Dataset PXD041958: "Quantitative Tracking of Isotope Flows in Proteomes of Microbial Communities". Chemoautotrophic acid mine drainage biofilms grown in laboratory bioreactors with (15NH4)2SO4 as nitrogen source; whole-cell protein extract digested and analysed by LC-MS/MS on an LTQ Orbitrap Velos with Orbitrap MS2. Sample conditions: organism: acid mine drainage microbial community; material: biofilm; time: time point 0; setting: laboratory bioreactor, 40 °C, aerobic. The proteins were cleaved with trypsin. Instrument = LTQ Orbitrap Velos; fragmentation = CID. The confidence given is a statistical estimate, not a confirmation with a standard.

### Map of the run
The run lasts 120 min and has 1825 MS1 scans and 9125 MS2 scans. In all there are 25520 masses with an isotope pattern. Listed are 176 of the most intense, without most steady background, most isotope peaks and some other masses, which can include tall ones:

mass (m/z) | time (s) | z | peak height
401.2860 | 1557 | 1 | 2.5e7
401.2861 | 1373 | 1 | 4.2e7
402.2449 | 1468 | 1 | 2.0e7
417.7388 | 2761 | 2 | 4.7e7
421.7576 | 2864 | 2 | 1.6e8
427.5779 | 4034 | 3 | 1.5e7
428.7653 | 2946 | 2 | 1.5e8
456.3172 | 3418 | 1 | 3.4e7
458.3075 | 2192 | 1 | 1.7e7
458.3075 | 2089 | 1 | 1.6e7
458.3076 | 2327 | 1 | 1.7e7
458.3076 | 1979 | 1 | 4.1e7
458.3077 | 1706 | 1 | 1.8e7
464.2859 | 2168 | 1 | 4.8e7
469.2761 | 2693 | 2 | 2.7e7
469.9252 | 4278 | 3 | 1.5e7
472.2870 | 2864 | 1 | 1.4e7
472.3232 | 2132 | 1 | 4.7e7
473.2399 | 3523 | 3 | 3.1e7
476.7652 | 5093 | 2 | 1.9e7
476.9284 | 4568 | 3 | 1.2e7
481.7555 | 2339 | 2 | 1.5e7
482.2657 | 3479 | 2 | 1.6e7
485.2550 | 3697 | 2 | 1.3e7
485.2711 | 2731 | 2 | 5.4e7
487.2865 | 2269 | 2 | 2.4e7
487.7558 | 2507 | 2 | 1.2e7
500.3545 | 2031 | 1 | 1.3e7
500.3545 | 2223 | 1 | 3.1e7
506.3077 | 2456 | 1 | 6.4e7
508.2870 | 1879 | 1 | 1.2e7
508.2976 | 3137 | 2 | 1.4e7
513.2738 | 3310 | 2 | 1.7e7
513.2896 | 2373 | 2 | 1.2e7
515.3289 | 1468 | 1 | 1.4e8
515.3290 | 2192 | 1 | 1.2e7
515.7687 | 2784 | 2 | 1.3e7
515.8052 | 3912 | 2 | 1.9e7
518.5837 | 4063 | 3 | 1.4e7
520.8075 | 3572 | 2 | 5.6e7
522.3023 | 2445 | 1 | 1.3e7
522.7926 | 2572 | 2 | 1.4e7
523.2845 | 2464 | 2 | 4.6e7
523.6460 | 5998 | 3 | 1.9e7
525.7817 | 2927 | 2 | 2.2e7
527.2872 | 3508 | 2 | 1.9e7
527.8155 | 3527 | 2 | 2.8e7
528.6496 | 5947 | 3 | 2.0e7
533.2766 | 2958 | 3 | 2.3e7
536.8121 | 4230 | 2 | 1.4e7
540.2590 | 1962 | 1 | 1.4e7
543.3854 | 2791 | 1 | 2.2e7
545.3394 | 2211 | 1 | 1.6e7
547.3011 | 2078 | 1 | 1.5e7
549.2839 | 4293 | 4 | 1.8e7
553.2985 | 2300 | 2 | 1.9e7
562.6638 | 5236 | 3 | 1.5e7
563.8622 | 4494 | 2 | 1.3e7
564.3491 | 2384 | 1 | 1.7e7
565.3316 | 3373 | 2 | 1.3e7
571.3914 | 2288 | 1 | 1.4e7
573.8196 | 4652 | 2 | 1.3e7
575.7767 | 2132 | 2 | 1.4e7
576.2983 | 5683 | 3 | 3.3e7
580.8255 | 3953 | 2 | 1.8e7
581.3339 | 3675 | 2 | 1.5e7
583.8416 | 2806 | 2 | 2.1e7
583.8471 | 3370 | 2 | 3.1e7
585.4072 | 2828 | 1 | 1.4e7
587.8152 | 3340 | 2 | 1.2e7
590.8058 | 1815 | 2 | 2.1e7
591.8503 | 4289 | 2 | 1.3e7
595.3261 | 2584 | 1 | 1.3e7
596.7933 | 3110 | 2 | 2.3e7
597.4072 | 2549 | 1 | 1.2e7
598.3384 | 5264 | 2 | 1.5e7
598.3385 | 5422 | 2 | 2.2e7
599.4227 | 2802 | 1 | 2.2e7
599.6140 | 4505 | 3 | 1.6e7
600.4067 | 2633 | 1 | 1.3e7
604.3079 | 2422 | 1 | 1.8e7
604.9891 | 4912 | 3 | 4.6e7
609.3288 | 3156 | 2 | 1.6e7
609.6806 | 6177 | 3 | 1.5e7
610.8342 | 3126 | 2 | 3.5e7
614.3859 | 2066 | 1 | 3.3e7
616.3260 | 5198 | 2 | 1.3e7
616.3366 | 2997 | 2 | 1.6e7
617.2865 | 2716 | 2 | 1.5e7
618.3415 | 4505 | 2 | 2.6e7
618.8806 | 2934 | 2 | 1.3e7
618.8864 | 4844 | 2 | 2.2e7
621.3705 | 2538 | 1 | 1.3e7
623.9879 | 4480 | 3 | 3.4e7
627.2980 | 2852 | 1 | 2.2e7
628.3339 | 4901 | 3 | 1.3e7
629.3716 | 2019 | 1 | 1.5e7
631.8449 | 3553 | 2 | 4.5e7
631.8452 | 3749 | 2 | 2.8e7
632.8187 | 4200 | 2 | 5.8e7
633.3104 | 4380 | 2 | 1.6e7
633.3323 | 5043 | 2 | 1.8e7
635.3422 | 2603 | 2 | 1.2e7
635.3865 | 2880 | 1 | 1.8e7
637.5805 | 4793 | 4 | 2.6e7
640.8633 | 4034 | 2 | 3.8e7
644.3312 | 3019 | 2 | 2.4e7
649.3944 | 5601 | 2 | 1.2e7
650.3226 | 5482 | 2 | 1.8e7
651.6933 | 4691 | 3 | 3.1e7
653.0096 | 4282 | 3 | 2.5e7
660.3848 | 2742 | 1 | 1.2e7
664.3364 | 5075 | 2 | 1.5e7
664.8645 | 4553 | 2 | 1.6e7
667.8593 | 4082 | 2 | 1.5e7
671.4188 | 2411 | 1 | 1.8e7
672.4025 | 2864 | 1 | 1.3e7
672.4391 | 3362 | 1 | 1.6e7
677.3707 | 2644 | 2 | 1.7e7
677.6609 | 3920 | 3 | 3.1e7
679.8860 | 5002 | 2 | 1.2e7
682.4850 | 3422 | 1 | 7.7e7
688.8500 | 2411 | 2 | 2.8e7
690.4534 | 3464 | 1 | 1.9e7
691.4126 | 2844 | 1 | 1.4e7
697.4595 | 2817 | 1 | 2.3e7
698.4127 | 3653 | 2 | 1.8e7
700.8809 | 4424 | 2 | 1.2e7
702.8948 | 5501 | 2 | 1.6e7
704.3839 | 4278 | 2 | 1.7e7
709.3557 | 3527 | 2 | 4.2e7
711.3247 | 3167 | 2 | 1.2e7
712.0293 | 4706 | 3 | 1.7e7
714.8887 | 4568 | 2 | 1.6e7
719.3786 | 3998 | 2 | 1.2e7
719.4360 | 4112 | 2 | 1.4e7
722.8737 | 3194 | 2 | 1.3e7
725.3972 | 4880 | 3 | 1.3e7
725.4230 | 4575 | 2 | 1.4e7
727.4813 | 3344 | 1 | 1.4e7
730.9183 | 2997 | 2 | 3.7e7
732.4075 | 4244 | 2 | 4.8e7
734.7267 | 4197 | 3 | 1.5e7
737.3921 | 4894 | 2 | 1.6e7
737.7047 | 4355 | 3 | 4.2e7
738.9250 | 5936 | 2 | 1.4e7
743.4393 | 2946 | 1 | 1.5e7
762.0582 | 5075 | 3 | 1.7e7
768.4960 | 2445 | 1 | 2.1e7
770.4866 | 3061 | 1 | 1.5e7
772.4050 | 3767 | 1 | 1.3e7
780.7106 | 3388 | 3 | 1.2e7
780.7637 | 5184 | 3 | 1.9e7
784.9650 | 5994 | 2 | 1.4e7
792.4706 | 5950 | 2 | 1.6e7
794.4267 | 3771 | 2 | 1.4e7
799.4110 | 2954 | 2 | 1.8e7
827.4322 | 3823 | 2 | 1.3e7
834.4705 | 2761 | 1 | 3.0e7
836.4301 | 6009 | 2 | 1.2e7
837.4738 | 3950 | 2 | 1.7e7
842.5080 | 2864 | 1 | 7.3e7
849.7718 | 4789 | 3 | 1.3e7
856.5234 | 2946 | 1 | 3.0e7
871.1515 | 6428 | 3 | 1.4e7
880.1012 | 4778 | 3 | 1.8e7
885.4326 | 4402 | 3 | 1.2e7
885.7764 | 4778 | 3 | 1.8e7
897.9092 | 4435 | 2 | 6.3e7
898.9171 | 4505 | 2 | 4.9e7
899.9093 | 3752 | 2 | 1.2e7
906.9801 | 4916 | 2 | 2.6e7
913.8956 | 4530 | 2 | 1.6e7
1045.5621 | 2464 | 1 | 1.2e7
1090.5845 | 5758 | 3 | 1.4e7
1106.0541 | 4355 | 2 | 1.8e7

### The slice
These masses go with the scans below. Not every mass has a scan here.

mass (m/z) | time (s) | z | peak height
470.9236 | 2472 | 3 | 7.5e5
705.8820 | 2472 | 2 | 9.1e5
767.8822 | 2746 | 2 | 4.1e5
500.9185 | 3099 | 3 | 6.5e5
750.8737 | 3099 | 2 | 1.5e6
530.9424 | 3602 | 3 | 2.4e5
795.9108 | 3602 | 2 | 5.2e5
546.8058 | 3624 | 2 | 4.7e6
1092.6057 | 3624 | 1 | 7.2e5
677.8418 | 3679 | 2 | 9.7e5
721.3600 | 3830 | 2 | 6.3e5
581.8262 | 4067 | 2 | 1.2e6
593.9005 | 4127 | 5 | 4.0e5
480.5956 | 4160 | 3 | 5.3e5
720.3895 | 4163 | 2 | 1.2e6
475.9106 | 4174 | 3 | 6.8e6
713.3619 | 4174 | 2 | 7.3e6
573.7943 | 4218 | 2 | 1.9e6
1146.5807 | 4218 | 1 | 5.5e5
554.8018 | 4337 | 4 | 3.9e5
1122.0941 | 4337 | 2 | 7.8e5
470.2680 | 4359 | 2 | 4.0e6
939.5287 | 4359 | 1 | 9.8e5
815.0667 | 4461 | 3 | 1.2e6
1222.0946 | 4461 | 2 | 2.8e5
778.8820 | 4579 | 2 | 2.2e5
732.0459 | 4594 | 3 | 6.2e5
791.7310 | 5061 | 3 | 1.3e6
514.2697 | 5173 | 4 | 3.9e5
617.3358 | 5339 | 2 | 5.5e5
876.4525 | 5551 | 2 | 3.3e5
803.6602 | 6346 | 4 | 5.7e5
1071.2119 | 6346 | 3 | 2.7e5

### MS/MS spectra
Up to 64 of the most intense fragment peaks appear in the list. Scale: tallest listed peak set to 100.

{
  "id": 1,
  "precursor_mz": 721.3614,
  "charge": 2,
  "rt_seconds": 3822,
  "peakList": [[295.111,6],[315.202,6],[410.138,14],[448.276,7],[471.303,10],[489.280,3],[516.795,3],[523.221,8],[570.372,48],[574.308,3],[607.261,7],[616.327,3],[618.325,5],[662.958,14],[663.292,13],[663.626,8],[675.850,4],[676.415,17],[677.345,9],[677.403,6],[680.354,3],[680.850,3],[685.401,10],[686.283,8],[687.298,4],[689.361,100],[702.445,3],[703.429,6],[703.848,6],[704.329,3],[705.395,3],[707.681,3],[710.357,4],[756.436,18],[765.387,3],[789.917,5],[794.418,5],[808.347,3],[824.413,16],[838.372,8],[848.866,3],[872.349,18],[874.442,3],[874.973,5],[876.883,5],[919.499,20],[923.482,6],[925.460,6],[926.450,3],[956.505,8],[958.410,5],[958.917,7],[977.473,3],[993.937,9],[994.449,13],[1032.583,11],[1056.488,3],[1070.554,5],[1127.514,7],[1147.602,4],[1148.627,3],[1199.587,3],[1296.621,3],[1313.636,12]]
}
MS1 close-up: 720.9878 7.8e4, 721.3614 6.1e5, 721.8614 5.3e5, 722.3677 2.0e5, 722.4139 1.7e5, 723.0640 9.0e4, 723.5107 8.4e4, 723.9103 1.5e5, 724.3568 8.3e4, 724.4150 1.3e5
Fragment assignments: 689.361 prec-CH4SO(2+), 570.372 y5, 919.499 y8, 872.349 b7, 756.436 y7, 410.138 b3, 1032.583 y9, 685.401 y6, 471.303 y4, 523.221 b4, 686.283 b5, 1127.514 b9, 315.202 y3, 295.111 b2, 1147.602 y10, 516.795 y9(2+), 574.308 y10(2+), 808.347 b7-CH4SO
Call: M[Oxidation]FDLYAN[Deamidated]VRPAK (very high)

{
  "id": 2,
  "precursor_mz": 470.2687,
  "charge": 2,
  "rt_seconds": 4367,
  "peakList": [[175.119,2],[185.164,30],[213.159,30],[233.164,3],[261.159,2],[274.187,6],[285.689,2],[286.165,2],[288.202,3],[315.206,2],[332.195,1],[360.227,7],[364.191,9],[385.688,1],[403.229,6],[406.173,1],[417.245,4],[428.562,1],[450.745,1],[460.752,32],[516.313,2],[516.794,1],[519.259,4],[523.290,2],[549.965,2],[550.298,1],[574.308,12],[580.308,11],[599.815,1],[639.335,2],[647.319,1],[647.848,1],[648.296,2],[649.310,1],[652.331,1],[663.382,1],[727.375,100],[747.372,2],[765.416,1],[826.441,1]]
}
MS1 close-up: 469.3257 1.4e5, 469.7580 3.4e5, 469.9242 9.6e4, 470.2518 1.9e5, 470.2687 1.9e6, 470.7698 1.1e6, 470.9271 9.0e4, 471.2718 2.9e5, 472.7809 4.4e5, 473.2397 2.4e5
Fragment assignments: 727.375 y5, 213.159 b2, 185.164 a2, 580.308 y4, 364.191 y5(2+), 360.227 b3, 417.245 y3, 288.202 y2, 175.119 y1, 523.290 b4, 765.416 b6, 652.331 b5, 826.441 y6
Call: LVFYELR (very high)

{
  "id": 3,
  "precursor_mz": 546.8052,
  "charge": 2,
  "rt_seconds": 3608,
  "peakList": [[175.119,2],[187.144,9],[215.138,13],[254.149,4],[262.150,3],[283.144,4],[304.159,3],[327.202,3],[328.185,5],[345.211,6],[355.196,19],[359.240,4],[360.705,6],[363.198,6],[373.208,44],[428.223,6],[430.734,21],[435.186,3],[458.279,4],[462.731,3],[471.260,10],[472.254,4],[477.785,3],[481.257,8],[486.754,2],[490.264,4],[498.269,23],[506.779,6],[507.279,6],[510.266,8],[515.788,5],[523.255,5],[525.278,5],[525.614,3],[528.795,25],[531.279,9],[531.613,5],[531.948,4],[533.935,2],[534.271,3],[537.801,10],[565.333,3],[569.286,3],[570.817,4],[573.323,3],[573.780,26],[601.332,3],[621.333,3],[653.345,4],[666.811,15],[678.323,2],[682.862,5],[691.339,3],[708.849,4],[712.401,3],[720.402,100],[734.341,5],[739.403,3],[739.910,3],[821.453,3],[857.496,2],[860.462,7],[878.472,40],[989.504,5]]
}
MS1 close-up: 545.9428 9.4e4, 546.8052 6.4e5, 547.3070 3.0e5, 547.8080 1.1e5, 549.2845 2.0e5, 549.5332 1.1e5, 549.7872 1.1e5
Fragment assignments: 720.402 y6, 373.208 b4, 878.472 y8, 430.734 y8-H2O(2+), 355.196 b4-H2O, 215.138 b2, 537.801 prec-H2O(2+), 187.144 a2, 510.266 y4, 481.257 y9-H2O(2+), 860.462 y8-H2O, 363.198 y3, 360.705 y6(2+), 345.211 a4, 254.149 b3-H2O, 490.264 y9(2+), 821.453 y7, 712.401 b7-H2O, 262.150 y2, 565.333 b6-H2O, 175.119 y1
Call: LTGTPLFTSR (very high)

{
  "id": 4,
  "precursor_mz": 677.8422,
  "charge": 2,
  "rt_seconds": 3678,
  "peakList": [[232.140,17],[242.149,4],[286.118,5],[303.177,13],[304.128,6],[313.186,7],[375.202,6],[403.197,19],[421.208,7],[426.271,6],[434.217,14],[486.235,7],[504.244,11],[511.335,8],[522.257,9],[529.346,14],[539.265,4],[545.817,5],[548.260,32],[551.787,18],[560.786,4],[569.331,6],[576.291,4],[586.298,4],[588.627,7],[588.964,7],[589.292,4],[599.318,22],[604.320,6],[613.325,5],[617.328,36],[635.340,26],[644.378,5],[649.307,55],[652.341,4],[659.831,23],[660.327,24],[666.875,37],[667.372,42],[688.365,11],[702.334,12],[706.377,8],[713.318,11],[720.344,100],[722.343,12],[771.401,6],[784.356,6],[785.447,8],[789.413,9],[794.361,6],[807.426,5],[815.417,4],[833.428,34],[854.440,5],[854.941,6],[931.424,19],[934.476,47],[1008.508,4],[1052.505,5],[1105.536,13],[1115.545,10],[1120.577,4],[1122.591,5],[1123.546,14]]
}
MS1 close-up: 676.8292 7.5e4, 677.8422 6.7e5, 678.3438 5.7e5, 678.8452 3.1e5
Fragment assignments: 720.344 y7, 649.307 y6, 934.476 y9, 617.328 b6-H2O, 833.428 y8, 548.260 y5, 635.340 b6, 403.197 b4-H2O, 551.787 y11-H2O(2+), 232.140 y2, 1123.546 b11, 434.217 y4, 303.177 y3, 1105.536 b11-H2O, 702.334 y7-H2O, 688.365 b7-H2O, 504.244 b5-H2O, 789.413 b8-H2O, 522.257 b5, 706.377 b7, 421.208 b4, 304.128 b3-H2O, 1052.505 b10, 807.426 b8, 1120.577 y11, 815.417 y8-H2O, 560.786 y11(2+)
Call: FSSVTIATNMAGR (very high)

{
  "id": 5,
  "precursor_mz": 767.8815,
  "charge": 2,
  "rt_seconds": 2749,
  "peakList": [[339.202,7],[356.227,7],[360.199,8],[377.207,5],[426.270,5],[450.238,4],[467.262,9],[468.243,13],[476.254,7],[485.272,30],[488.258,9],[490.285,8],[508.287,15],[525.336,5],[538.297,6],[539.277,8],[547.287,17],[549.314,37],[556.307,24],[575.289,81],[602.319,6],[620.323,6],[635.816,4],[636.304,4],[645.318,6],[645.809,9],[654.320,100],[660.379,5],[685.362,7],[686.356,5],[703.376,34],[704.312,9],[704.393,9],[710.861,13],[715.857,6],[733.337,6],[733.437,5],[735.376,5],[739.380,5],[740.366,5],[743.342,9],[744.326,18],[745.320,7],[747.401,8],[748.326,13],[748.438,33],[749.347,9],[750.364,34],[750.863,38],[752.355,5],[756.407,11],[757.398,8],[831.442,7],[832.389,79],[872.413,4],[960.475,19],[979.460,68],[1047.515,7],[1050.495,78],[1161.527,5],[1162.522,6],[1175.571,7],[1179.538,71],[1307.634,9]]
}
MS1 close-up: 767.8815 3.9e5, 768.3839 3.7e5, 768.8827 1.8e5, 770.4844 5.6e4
Fragment assignments: 654.320 y12(2+), 575.289 y5, 832.389 y8, 1050.495 y10, 1179.538 y11, 979.460 y9, 703.376 b6, 485.272 b4, 556.307 b5, 960.475 b9, 744.326 y7-NH3, 710.861 y13(2+), 468.243 b4-NH3, 756.407 b7-H2O, 467.262 b4-H2O, 743.342 y7-H2O, 488.258 y4, 645.809 y12-NH3(2+), 1307.634 y12, 360.199 y3, 539.277 b5-NH3, 356.227 b3, 685.362 b6-H2O, 1175.571 b11, 831.442 b8, 1047.515 b10, 339.202 b3-NH3, 1162.522 y11-NH3, 645.318 y12-H2O(2+), 538.297 b5-H2O, 686.356 b6-NH3, 1161.527 y11-H2O
Call: NLKEAFAGESQANR (very high)

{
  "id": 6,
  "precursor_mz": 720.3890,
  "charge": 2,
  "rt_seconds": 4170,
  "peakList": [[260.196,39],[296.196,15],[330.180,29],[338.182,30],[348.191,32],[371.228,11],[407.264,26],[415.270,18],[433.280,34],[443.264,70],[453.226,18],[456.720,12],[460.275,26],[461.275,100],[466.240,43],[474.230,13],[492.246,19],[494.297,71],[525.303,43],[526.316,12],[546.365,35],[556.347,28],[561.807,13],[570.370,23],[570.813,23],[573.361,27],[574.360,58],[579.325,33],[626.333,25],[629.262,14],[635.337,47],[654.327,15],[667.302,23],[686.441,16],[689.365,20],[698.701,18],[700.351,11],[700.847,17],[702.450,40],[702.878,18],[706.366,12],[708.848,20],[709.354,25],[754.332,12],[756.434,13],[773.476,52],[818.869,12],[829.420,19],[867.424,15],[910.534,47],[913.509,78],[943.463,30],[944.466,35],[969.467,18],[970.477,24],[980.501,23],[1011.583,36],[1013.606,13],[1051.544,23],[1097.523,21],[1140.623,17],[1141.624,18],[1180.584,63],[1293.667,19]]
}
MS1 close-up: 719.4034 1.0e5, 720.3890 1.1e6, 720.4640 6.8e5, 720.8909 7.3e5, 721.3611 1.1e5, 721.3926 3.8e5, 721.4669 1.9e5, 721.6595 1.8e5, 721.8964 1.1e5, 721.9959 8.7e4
Fragment assignments: 1180.584 b11, 773.476 y7, 635.337 y11(2+), 910.534 y8, 260.196 y2, 1011.583 y9, 338.182 internal-HSL, 573.361 y5, 460.275 y4, 626.333 y11-H2O(2+), 980.501 b9, 570.813 y10(2+), 667.302 b6, 1051.544 b10, 1293.667 b12, 1141.624 y10+i, 1140.623 y10, 686.441 y6, 867.424 b8, 561.807 y10-H2O(2+), 754.332 b7, 371.228 y3-H2O
Call: GLEETHSLLAEIK (very high)

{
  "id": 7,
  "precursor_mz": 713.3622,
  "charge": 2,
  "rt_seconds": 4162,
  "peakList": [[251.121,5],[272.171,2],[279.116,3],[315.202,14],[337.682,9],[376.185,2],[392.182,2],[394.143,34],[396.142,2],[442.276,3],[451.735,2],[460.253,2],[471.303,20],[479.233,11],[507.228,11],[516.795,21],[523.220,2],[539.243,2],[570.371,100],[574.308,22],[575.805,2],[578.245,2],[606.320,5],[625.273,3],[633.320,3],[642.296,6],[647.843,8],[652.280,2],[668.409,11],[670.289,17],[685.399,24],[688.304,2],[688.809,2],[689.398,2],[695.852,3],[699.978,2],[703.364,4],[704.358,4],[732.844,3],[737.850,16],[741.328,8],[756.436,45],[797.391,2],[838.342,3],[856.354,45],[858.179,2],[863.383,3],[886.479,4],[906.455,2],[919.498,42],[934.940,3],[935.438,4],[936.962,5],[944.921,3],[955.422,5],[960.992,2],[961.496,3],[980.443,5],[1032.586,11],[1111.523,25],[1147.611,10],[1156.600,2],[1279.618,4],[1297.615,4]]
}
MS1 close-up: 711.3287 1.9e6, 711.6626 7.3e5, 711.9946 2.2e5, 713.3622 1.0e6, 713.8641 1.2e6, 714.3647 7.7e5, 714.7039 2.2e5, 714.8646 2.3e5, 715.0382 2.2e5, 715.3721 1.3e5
Compared with scan 1, this peptide measures about 16.00 Da lighter. Shared peaks include scan 1's y5, y6, y7, y8, y9, y9(2+), y10 and y10(2+). Shifted by that mass: scan 1's b2 to 279.116, b3 to 394.143, b4 to 507.228, b5 to 670.289, b7 to 856.354.
Fragment assignments: 570.371 y5, 756.436 y7, 856.354 b7, 919.498 y8, 394.143 b3, 1111.523 b9, 685.399 y6, 574.308 y10(2+), 516.795 y9(2+), 471.303 y4, 670.289 b5, 315.202 y3, 507.228 b4, 1032.586 y9, 479.233 a4, 1147.611 y10, 741.328 b6, 647.843 y11(2+), 642.296 a5, 251.121 a2, 955.422 b8, 1279.618 b11, 704.358 prec-H2O(2+), 279.116 b2, 838.342 b7-H2O, 392.182 internal-DLY, 376.185 internal-FDL, 652.280 b5-H2O, 460.253 y8(2+), 451.735 y8-NH3(2+)
Call: MFDLYAN[Deamidated]VRPAK (very high)

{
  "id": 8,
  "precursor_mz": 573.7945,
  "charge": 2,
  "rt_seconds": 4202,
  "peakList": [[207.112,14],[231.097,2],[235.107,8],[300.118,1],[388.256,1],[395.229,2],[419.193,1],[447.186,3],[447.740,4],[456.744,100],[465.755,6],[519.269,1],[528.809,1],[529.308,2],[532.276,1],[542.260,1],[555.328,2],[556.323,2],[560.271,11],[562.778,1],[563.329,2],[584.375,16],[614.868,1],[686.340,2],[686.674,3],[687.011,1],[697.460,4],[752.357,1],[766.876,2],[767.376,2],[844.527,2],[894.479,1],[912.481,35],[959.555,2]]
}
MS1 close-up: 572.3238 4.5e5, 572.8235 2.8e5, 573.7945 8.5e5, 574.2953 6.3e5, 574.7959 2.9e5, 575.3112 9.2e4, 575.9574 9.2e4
Fragment assignments: 456.744 y8(2+), 912.481 y8, 207.112 a2, 235.107 b2, 447.740 y8-H2O(2+), 395.229 y3, 894.479 y8-H2O, 752.357 b7, 419.193 b4
Call: SFPSYVAFTK (high)

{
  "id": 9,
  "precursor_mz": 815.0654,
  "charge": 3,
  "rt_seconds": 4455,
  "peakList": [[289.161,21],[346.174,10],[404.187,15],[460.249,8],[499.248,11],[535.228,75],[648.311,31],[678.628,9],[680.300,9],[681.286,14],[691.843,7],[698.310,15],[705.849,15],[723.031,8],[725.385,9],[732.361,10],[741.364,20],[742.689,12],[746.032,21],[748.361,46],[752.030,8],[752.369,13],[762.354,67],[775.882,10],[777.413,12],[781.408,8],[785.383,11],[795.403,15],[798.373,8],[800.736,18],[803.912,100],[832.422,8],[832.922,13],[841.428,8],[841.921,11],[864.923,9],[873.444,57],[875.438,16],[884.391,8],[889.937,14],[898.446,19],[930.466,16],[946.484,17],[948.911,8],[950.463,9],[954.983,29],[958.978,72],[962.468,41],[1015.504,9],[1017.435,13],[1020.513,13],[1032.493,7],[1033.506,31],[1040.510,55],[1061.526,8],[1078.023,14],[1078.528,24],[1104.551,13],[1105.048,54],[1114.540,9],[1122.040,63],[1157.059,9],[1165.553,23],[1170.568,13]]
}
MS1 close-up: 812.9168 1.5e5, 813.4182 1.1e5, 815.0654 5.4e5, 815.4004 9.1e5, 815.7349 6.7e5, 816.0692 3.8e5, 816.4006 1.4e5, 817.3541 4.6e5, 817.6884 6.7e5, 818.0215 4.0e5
Fragment assignments: 535.228 y4, 958.978 y18(2+), 762.354 y6, 1122.040 y20(2+), 873.444 y16(2+), 1040.510 y19(2+), 748.361 y20(3+), 962.468 y8, 648.311 y5, 1033.506 y9, 954.983 b18(2+), 1078.528 b20(2+)+i, 1165.553 y21(2+), 289.161 y2, 741.364 b14(2+), 898.446 b17(2+), 875.438 y7, 930.466 y17(2+), 698.310 b6, 705.849 b13(2+), 404.187 y3, 1078.023 b20(2+), 681.286 b6-NH3, 889.937 b17-NH3(2+), 1020.513 b19(2+), 832.922 b16-H2O(2+)+i, 775.882 b15-H2O(2+), 732.361 b14-H2O(2+), 346.174 b3-H2O, 950.463 y18-NH3(2+), 680.300 b6-H2O, 864.923 y16-NH3(2+), 1015.504 y9-H2O, 781.408 y14(2+), 841.428 b16(2+), 832.422 b16-H2O(2+)
Call: ISYYGNPSSVDKVASLNIMDNR (very high)

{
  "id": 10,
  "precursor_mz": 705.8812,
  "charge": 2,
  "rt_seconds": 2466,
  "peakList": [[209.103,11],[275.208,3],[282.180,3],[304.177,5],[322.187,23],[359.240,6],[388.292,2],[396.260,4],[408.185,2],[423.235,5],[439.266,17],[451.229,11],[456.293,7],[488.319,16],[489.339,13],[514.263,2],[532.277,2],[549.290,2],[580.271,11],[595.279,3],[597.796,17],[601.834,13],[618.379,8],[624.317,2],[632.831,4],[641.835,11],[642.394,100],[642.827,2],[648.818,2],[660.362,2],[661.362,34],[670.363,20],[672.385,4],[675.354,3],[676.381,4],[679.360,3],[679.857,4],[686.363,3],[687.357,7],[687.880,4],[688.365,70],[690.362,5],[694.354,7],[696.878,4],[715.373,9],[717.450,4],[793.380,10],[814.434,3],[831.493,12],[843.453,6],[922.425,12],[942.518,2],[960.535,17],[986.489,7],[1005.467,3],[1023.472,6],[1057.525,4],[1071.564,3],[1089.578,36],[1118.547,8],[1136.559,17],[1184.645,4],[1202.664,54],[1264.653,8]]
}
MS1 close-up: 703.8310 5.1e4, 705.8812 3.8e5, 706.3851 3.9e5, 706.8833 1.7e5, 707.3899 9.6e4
Fragment assignments: 1202.664 y10, 1089.578 y9, 661.362 y11-H2O(2+), 322.187 b3, 670.363 y11(2+), 960.535 y8, 1136.559 b10, 489.339 y4, 601.834 y10(2+), 922.425 b8, 831.493 y7, 580.271 b5, 451.229 b4, 209.103 b2, 793.380 b7, 1264.653 b11, 618.379 y5, 1118.547 b10-H2O, 1023.472 b9, 304.177 b3-H2O, 423.235 a4, 1184.645 y10-H2O, 717.450 y6, 632.831 b11(2+), 696.878 prec-H2O(2+), 275.208 y2, 1071.564 y9-H2O, 1005.467 b9-H2O, 942.518 y8-H2O, 388.292 y3, 624.317 b11-NH3(2+)
Call: AHLEENVETLKK (very high)

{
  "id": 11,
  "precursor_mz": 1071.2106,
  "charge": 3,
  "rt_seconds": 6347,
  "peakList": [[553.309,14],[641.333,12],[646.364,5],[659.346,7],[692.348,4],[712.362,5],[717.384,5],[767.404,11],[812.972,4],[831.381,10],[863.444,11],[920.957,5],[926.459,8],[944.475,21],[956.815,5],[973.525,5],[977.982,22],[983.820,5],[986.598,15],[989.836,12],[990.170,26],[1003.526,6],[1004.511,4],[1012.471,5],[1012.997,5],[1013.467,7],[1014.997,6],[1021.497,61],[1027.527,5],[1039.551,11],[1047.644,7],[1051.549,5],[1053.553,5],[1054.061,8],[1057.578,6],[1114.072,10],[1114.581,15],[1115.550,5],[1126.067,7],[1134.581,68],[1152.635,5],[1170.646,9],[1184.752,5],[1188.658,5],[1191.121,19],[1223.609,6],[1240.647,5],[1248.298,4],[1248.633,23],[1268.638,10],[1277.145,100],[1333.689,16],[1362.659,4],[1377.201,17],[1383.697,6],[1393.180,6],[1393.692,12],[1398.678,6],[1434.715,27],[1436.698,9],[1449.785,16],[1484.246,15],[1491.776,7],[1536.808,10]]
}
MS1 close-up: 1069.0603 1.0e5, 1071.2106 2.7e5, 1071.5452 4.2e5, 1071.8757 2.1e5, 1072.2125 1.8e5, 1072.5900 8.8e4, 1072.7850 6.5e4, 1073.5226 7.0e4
Fragment assignments: 1277.145 y24(2+), 1134.581 y21(2+), 1021.497 y19(2+), 1434.715 y27(2+), 990.170 y28(3+)+i, 1248.633 y23(2+), 977.982 y18(2+), 944.475 b9, 1191.121 y22(2+), 1377.201 y26(2+), 1333.689 y25(2+), 1484.246 y28(2+), 553.309 y5, 989.836 y28(3+), 641.333 b6-H2O, 1039.551 b10-H2O, 767.404 y7, 863.444 y16(2+), 1268.638 y24-NH3(2+), 1170.646 b11, 926.459 b9-H2O, 1013.467 y9, 659.346 b6, 1126.067 y21-NH3(2+), 1383.697 y12, 1398.678 b26(2+), 956.815 y27(3+), 920.957 y17(2+), 1027.527 y29(3+), 1152.635 b11-H2O, 692.348 y12(2+)
Call: MLVDSIGDIIISNDGATILKEMDVDHPTAK (very high)

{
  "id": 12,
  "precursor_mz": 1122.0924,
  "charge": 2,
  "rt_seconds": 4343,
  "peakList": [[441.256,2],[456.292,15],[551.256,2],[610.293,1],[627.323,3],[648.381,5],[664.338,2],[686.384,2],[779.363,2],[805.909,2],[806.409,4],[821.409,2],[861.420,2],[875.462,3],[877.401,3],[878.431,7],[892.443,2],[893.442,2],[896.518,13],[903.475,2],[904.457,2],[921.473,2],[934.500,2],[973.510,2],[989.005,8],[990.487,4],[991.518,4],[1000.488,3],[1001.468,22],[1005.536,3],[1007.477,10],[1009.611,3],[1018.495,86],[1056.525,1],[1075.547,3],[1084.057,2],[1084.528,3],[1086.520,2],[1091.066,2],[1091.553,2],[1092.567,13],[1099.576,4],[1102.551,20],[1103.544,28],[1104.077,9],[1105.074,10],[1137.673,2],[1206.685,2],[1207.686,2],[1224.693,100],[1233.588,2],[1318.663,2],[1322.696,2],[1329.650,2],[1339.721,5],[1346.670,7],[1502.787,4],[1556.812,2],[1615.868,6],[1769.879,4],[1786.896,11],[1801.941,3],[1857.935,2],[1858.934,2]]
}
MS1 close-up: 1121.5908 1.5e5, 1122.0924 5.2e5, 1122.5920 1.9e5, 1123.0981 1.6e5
Fragment assignments: 1224.693 y11, 1018.495 b9, 1001.468 b9-NH3, 456.292 y4, 896.518 y8, 1786.896 b16, 1346.670 b12, 1615.868 y14, 1339.721 y12, 1769.879 b16-NH3, 1502.787 y13, 627.323 b6, 1801.941 y16, 1009.611 y9, 1000.488 b9-H2O, 1329.650 b12-NH3, 1207.686 y11-H2O+i, 1206.685 y11-H2O, 1858.934 b17+i, 1233.588 b11, 903.475 b8, 441.256 b4, 1322.696 y12-NH3, 686.384 y6, 1137.673 y10, 1857.935 b17, 1556.812 b14, 610.293 b6-NH3
Call: NGIRGEIYDSQLPITEAPLR as its M+1 isotope (low) or NGIRGEIYDSQLPITEAPIR as its M+1 isotope (low)
These differ only by I and L, which have the same mass.

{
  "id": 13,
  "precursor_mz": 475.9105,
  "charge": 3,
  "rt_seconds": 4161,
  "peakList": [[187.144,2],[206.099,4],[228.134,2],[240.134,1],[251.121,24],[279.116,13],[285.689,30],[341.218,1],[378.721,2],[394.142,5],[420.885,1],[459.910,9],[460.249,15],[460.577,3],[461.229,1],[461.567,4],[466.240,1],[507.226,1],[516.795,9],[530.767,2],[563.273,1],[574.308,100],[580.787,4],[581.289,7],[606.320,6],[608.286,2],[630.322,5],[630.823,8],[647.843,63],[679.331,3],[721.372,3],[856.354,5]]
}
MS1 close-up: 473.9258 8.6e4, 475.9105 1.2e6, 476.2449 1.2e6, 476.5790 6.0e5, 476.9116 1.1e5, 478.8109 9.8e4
The same neutral mass as scan 7, in a different charge state and at about the same time. Recurring here: scan 7's b2, b3, b4, b7, y8(2+), y9(2+), y10(2+) and y11(2+).
Fragment assignments: 574.308 y10(2+), 647.843 y11(2+), 285.689 y5(2+), 251.121 a2, 460.249 y8(2+), 279.116 b2, 516.795 y9(2+), 394.142 b3, 856.354 b7, 378.721 y7(2+), 507.226 b4
Call: MFDLYAN[Deamidated]VRPAK (very high)

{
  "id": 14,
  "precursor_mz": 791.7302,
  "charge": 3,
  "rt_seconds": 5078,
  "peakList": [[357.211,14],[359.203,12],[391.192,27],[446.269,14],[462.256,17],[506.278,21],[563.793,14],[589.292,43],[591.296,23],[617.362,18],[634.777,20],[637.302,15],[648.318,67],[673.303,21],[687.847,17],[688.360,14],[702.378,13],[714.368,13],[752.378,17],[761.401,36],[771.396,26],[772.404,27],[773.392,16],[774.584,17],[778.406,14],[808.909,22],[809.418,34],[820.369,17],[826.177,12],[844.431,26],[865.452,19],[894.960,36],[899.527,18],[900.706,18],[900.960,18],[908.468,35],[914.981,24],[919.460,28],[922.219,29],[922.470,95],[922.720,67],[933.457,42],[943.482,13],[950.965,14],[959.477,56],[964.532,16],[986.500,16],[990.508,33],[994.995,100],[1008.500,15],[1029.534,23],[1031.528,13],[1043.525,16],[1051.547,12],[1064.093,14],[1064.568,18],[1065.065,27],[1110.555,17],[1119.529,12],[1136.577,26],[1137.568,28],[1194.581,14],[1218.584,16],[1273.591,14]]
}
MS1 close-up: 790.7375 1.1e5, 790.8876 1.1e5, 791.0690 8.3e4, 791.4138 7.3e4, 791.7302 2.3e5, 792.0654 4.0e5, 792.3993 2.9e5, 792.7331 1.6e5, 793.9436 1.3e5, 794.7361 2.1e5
Fragment assignments: 994.995 y18(2+), 959.477 y17(2+), 894.960 y16(2+), 809.418 y14(2+)+i, 1137.568 y21(2+), 844.431 y15(2+), 808.909 y14(2+), 506.278 y9(2+), 687.847 y12(2+), 752.378 y13(2+), 986.500 y18-NH3(2+), 563.793 y10(2+), 950.965 y17-NH3(2+), 1051.547 y19(2+)
Call: VGDIAETAIQ[Deamidated]TFN[Deamidated]GNKVHLGMR (high)

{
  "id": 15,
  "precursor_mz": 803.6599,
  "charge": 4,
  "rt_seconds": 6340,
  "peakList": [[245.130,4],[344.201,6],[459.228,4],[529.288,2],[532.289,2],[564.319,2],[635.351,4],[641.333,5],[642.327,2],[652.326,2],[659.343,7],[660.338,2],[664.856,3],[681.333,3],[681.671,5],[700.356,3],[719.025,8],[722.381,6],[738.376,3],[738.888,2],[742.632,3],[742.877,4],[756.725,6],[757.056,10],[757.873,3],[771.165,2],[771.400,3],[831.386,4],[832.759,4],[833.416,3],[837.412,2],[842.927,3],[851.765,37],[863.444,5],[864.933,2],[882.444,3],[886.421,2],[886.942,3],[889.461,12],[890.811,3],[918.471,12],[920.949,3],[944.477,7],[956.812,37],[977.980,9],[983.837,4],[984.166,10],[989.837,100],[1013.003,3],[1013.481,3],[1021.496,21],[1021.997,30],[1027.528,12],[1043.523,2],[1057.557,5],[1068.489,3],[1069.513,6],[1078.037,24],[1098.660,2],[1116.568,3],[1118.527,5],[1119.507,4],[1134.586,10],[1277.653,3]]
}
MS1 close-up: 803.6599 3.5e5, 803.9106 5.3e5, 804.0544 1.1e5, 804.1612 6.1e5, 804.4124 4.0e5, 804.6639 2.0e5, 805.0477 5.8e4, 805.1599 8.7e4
The same neutral mass as scan 11, in a different charge state and at about the same time. Shared peaks include that scan's y16(2+), y17(2+), y18(2+), y19(2+), y21(2+), y27(3+), y28(3+) and y29(3+).
Fragment assignments: 989.837 y28(3+), 956.812 y27(3+), 851.765 y24(3+), 1021.997 y19(2+)+i, 1078.037 y20(2+), 1021.496 y19(2+), 1027.528 y29(3+), 918.471 y26(3+), 889.461 y25(3+), 1134.586 y21(2+), 757.056 y21(3+)+i, 977.980 y18(2+), 719.025 y20(3+), 944.477 b9, 659.343 b6, 756.725 y21(3+), 344.201 b3, 1069.513 y20-NH3(2+), 863.444 y16(2+), 641.333 b6-H2O, 1057.557 b10, 681.671 y19(3+)+i, 832.759 y23(3+), 245.130 b2, 459.228 b4, 831.386 b8, 742.877 y28(4+)+i, 742.632 y28(4+), 681.333 y19(3+), 920.949 y17(2+), 882.444 y8, 1013.481 y9, 652.326 y18(3+)
Call: MLVDSIGDIIISNDGATILKEMDVDHPTAK (very high)

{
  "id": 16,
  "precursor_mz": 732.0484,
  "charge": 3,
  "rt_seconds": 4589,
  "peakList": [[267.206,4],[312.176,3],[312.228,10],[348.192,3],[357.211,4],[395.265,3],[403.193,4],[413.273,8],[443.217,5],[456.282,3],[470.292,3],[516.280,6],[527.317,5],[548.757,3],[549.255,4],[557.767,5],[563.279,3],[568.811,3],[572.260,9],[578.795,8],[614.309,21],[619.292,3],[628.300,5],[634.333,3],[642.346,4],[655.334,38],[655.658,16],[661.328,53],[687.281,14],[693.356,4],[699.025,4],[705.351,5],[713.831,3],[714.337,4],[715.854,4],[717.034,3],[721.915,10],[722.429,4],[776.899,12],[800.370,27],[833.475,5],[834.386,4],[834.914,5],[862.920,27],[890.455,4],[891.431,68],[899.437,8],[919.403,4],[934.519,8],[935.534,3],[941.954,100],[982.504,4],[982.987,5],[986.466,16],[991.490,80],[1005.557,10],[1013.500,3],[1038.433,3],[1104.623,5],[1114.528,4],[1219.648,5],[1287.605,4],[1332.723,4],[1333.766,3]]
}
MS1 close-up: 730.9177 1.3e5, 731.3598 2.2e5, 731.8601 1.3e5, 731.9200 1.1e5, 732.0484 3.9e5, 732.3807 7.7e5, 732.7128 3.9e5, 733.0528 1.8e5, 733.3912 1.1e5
Fragment assignments: 941.954 y20(2+), 991.490 y21(2+), 891.431 y19(2+), 661.328 y21(3+), 862.920 y18(2+), 776.899 y16(2+), 312.228 b3, 413.273 b4, 527.317 b6, 699.025 y22(3+), 642.346 b7, 470.292 b5, 395.265 b4-H2O, 634.333 y13(2+), 568.811 y12(2+)
Call: VLVTGGDGDLMGIGAGHLVAEGR (high)

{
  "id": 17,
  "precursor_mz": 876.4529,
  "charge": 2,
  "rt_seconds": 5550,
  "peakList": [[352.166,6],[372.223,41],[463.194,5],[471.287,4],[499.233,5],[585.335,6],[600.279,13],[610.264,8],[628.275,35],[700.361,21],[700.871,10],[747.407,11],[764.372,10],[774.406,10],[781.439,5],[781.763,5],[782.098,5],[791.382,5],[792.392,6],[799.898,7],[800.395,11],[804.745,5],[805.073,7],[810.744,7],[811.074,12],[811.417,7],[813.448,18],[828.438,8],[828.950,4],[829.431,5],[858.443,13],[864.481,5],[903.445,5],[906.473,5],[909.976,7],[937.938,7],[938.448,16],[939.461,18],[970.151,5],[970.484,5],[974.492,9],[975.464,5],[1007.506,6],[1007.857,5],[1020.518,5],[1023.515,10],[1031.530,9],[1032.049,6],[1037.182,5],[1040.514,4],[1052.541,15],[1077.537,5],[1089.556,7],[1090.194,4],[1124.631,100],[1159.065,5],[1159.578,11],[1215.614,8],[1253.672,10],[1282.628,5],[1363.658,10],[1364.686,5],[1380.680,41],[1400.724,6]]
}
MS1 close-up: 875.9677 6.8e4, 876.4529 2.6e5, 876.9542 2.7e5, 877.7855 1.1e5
Fragment assignments: 1124.631 y10, 372.223 y3, 1380.680 b12, 628.275 b5, 700.361 y6, 939.461 b8, 813.448 y7, 1052.541 b9, 600.279 a5, 1253.672 y11, 1363.658 b12-NH3, 700.871 y12(2+), 774.406 y13(2+), 610.264 b5-H2O, 585.335 y5, 1400.724 y12, 352.166 b3, 499.233 b4, 471.287 y4
Call: GFFFEPTLIDNVPQK (very high)

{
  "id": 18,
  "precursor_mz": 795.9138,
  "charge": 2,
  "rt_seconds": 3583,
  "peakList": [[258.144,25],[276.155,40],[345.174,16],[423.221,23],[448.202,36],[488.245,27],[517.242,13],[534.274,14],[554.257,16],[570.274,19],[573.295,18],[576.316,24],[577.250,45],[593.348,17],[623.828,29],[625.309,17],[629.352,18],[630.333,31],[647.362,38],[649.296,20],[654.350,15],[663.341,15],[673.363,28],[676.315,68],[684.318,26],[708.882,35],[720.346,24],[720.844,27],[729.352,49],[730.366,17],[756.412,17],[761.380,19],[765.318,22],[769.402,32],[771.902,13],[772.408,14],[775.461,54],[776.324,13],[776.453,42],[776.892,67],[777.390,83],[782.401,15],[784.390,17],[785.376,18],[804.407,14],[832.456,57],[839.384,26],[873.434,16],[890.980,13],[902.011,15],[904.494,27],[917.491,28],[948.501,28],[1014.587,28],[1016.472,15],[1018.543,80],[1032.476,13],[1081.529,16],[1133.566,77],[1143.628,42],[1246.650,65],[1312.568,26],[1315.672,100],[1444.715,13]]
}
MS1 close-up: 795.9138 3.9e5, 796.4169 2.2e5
Fragment assignments: 1315.672 b13, 1018.543 y9, 1133.566 y10, 676.315 y6, 1246.650 y11, 577.250 y5, 1143.628 b11, 276.155 y2, 448.202 y4, 708.882 y13(2+), 769.402 b8-H2O, 623.828 y11(2+), 673.363 y12(2+), 917.491 y8, 1014.587 b10, 258.144 y2-H2O, 345.174 b4, 804.407 y7, 1444.715 b14
Call: SSAVLDTLKVEGDQ[Deamidated]K (very high)

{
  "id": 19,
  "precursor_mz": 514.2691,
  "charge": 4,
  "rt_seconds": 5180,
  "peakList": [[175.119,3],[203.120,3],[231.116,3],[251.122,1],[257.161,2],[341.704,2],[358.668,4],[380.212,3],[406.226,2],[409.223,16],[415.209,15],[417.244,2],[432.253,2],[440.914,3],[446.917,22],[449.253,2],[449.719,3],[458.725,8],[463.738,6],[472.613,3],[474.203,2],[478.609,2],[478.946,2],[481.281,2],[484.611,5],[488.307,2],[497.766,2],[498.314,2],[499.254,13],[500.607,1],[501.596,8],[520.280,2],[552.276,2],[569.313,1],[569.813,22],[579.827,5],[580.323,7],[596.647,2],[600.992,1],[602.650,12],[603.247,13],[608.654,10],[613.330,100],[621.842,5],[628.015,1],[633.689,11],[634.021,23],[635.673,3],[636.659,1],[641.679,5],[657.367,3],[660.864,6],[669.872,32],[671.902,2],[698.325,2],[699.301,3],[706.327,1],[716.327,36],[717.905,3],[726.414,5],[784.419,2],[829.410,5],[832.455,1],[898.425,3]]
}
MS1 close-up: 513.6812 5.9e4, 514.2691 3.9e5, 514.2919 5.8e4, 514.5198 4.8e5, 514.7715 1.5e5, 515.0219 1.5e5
Fragment assignments: 613.330 y10(2+), 716.327 b6, 669.872 y11(2+), 446.917 y11(3+), 569.813 y9(2+), 409.223 y10(3+), 603.247 b5, 608.654 y15(3+), 660.864 y11-H2O(2+), 463.738 y7(2+), 641.679 y16(3+), 726.414 y12(2+), 829.410 b7, 484.611 y12(3+), 203.120 a2, 699.301 b6-NH3, 380.212 y9(3+), 231.116 b2, 898.425 b8-H2O, 717.905 y12-NH3(2+), 432.253 y3, 341.704 y5(2+), 474.203 b4, 520.280 y8(2+), 406.226 y6(2+), 636.659 b16(3+), 569.313 y4
Call: MVNQ[Deamidated]ELLSVIDQ[Deamidated]LHREK (low) or MVN[Deamidated]QELLSVIDQ[Deamidated]LHREK (low)
These differ only in where the modification sits.

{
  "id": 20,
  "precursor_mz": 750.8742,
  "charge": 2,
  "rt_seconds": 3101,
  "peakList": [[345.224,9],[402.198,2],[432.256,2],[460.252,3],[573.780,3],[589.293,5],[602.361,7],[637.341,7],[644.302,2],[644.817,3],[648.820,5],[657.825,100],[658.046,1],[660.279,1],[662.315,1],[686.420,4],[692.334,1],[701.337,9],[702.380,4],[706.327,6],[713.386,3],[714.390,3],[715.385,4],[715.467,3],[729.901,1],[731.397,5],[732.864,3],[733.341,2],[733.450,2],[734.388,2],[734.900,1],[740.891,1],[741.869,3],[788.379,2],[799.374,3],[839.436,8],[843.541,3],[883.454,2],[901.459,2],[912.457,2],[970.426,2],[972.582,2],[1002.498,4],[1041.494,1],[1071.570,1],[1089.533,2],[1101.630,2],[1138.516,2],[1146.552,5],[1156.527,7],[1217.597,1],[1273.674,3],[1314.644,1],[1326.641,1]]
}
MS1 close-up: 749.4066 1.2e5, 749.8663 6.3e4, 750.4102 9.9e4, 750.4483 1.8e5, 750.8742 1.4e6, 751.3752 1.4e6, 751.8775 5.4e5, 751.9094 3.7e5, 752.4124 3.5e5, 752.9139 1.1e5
Fragment assignments: 657.825 y12(2+), 345.224 y3, 701.337 y13(2+), 839.436 y7, 1156.527 b11, 648.820 y12-H2O(2+), 589.293 y5, 1146.552 y10, 702.380 y6, 1002.498 y8, 573.780 y10(2+), 741.869 prec-H2O(2+), 460.252 y4, 799.374 b8, 912.457 b9, 1089.533 y9, 644.302 b7-H2O, 1138.516 b11-H2O, 1314.644 y12, 662.315 b7, 1041.494 b10, 1326.641 b13, 1217.597 y11, 692.334 y13-H2O(2+)
Call: VSPAGSYHIQ[Deamidated]DVAR (very high)

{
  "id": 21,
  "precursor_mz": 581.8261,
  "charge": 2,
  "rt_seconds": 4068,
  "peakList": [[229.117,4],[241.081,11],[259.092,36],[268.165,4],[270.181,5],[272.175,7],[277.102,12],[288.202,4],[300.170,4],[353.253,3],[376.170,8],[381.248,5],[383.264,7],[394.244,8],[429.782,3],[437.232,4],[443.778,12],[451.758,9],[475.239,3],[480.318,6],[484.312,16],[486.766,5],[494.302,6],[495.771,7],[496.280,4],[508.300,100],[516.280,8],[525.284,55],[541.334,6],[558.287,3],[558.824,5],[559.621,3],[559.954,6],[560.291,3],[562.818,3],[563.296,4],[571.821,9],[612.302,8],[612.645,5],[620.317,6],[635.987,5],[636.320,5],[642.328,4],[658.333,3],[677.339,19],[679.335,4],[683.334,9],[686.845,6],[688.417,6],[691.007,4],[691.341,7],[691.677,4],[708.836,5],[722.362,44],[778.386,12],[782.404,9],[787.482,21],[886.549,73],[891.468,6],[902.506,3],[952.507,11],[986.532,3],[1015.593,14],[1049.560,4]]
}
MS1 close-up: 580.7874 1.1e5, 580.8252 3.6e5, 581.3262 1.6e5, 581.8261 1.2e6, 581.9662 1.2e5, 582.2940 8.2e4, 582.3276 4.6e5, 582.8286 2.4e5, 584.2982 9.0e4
Fragment assignments: 508.300 b10(2+), 886.549 b9, 525.284 y10(2+), 259.092 y2-H2O, 787.482 b8, 1015.593 b10, 443.778 b9(2+), 277.102 y2, 952.507 y9, 683.334 y6, 782.404 y7, 516.280 y10-H2O(2+), 376.170 y3, 612.302 y5, 394.244 b8(2+), 480.318 b5, 688.417 b7, 270.181 internal-GLV, 381.248 b4, 229.117 internal-VE, 1049.560 y10, 268.165 b3, 353.253 a4, 475.239 y4
Call: IPGLVAHVVEE (very high)

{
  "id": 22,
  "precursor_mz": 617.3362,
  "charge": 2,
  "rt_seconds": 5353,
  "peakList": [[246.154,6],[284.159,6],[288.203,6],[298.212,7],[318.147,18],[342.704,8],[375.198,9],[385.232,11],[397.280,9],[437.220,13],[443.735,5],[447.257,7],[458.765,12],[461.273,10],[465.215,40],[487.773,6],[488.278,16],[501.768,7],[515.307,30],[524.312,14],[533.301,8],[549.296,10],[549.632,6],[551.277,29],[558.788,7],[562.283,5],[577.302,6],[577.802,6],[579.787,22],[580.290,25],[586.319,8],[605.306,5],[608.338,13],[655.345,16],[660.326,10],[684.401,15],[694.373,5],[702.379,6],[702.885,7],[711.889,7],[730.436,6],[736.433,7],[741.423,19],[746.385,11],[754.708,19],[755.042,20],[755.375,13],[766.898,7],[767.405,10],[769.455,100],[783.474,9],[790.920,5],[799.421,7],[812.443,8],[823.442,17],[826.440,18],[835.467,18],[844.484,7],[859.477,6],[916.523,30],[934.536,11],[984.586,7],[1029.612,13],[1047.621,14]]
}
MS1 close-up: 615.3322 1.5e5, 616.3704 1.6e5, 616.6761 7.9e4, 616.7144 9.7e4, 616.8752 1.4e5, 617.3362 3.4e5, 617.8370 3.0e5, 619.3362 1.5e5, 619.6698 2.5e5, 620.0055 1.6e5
Fragment assignments: 769.455 y7, 465.215 b4, 515.307 y9(2+), 916.523 y8, 318.147 b3, 488.278 y4, 437.220 a4, 1029.612 y9, 458.765 y8(2+), 385.232 y7(2+), 746.385 b7, 375.198 y3, 298.212 internal-AIL, 859.477 b8, 246.154 y2
Call: TCIFPAILEAR (very high)

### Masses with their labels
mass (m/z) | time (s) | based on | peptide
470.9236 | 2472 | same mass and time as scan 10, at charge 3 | AHLEENVETLKK
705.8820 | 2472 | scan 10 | AHLEENVETLKK
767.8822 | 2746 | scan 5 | NLKEAFAGESQANR
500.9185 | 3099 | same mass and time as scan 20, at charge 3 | VSPAGSYHIQ[Deamidated]DVAR
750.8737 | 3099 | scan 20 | VSPAGSYHIQ[Deamidated]DVAR
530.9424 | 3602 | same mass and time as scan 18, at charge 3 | SSAVLDTLKVEGDQ[Deamidated]K
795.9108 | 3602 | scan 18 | SSAVLDTLKVEGDQ[Deamidated]K
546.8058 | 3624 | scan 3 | LTGTPLFTSR
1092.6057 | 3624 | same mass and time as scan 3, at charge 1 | LTGTPLFTSR
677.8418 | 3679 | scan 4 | FSSVTIATNMAGR
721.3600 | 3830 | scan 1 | M[Oxidation]FDLYAN[Deamidated]VRPAK
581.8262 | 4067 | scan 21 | IPGLVAHVVEE
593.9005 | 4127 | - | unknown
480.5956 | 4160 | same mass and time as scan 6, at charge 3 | GLEETHSLLAEIK
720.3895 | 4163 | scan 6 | GLEETHSLLAEIK
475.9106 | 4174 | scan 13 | MFDLYAN[Deamidated]VRPAK
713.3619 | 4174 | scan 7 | MFDLYAN[Deamidated]VRPAK
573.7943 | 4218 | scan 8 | SFPSYVAFTK
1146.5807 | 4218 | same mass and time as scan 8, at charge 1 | SFPSYVAFTK
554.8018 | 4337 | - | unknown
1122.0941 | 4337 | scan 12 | NGIRGEIYDSQLPITEAPLR as its M+1 isotope (I or L uncertain)
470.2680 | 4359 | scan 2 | LVFYELR
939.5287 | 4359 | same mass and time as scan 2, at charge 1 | LVFYELR
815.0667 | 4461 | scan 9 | ISYYGNPSSVDKVASLNIMDNR
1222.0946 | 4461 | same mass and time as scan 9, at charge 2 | ISYYGNPSSVDKVASLNIMDNR
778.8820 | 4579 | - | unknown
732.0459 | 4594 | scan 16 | VLVTGGDGDLMGIGAGHLVAEGR
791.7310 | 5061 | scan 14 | VGDIAETAIQ[Deamidated]TFN[Deamidated]GNKVHLGMR
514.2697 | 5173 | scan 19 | MVNQ[Deamidated]ELLSVIDQ[Deamidated]LHREK (site uncertain)
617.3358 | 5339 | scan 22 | TCIFPAILEAR
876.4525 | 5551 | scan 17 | GFFFEPTLIDNVPQK
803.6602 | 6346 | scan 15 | MLVDSIGDIIISNDGATILKEMDVDHPTAK
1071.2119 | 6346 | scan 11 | MLVDSIGDIIISNDGATILKEMDVDHPTAK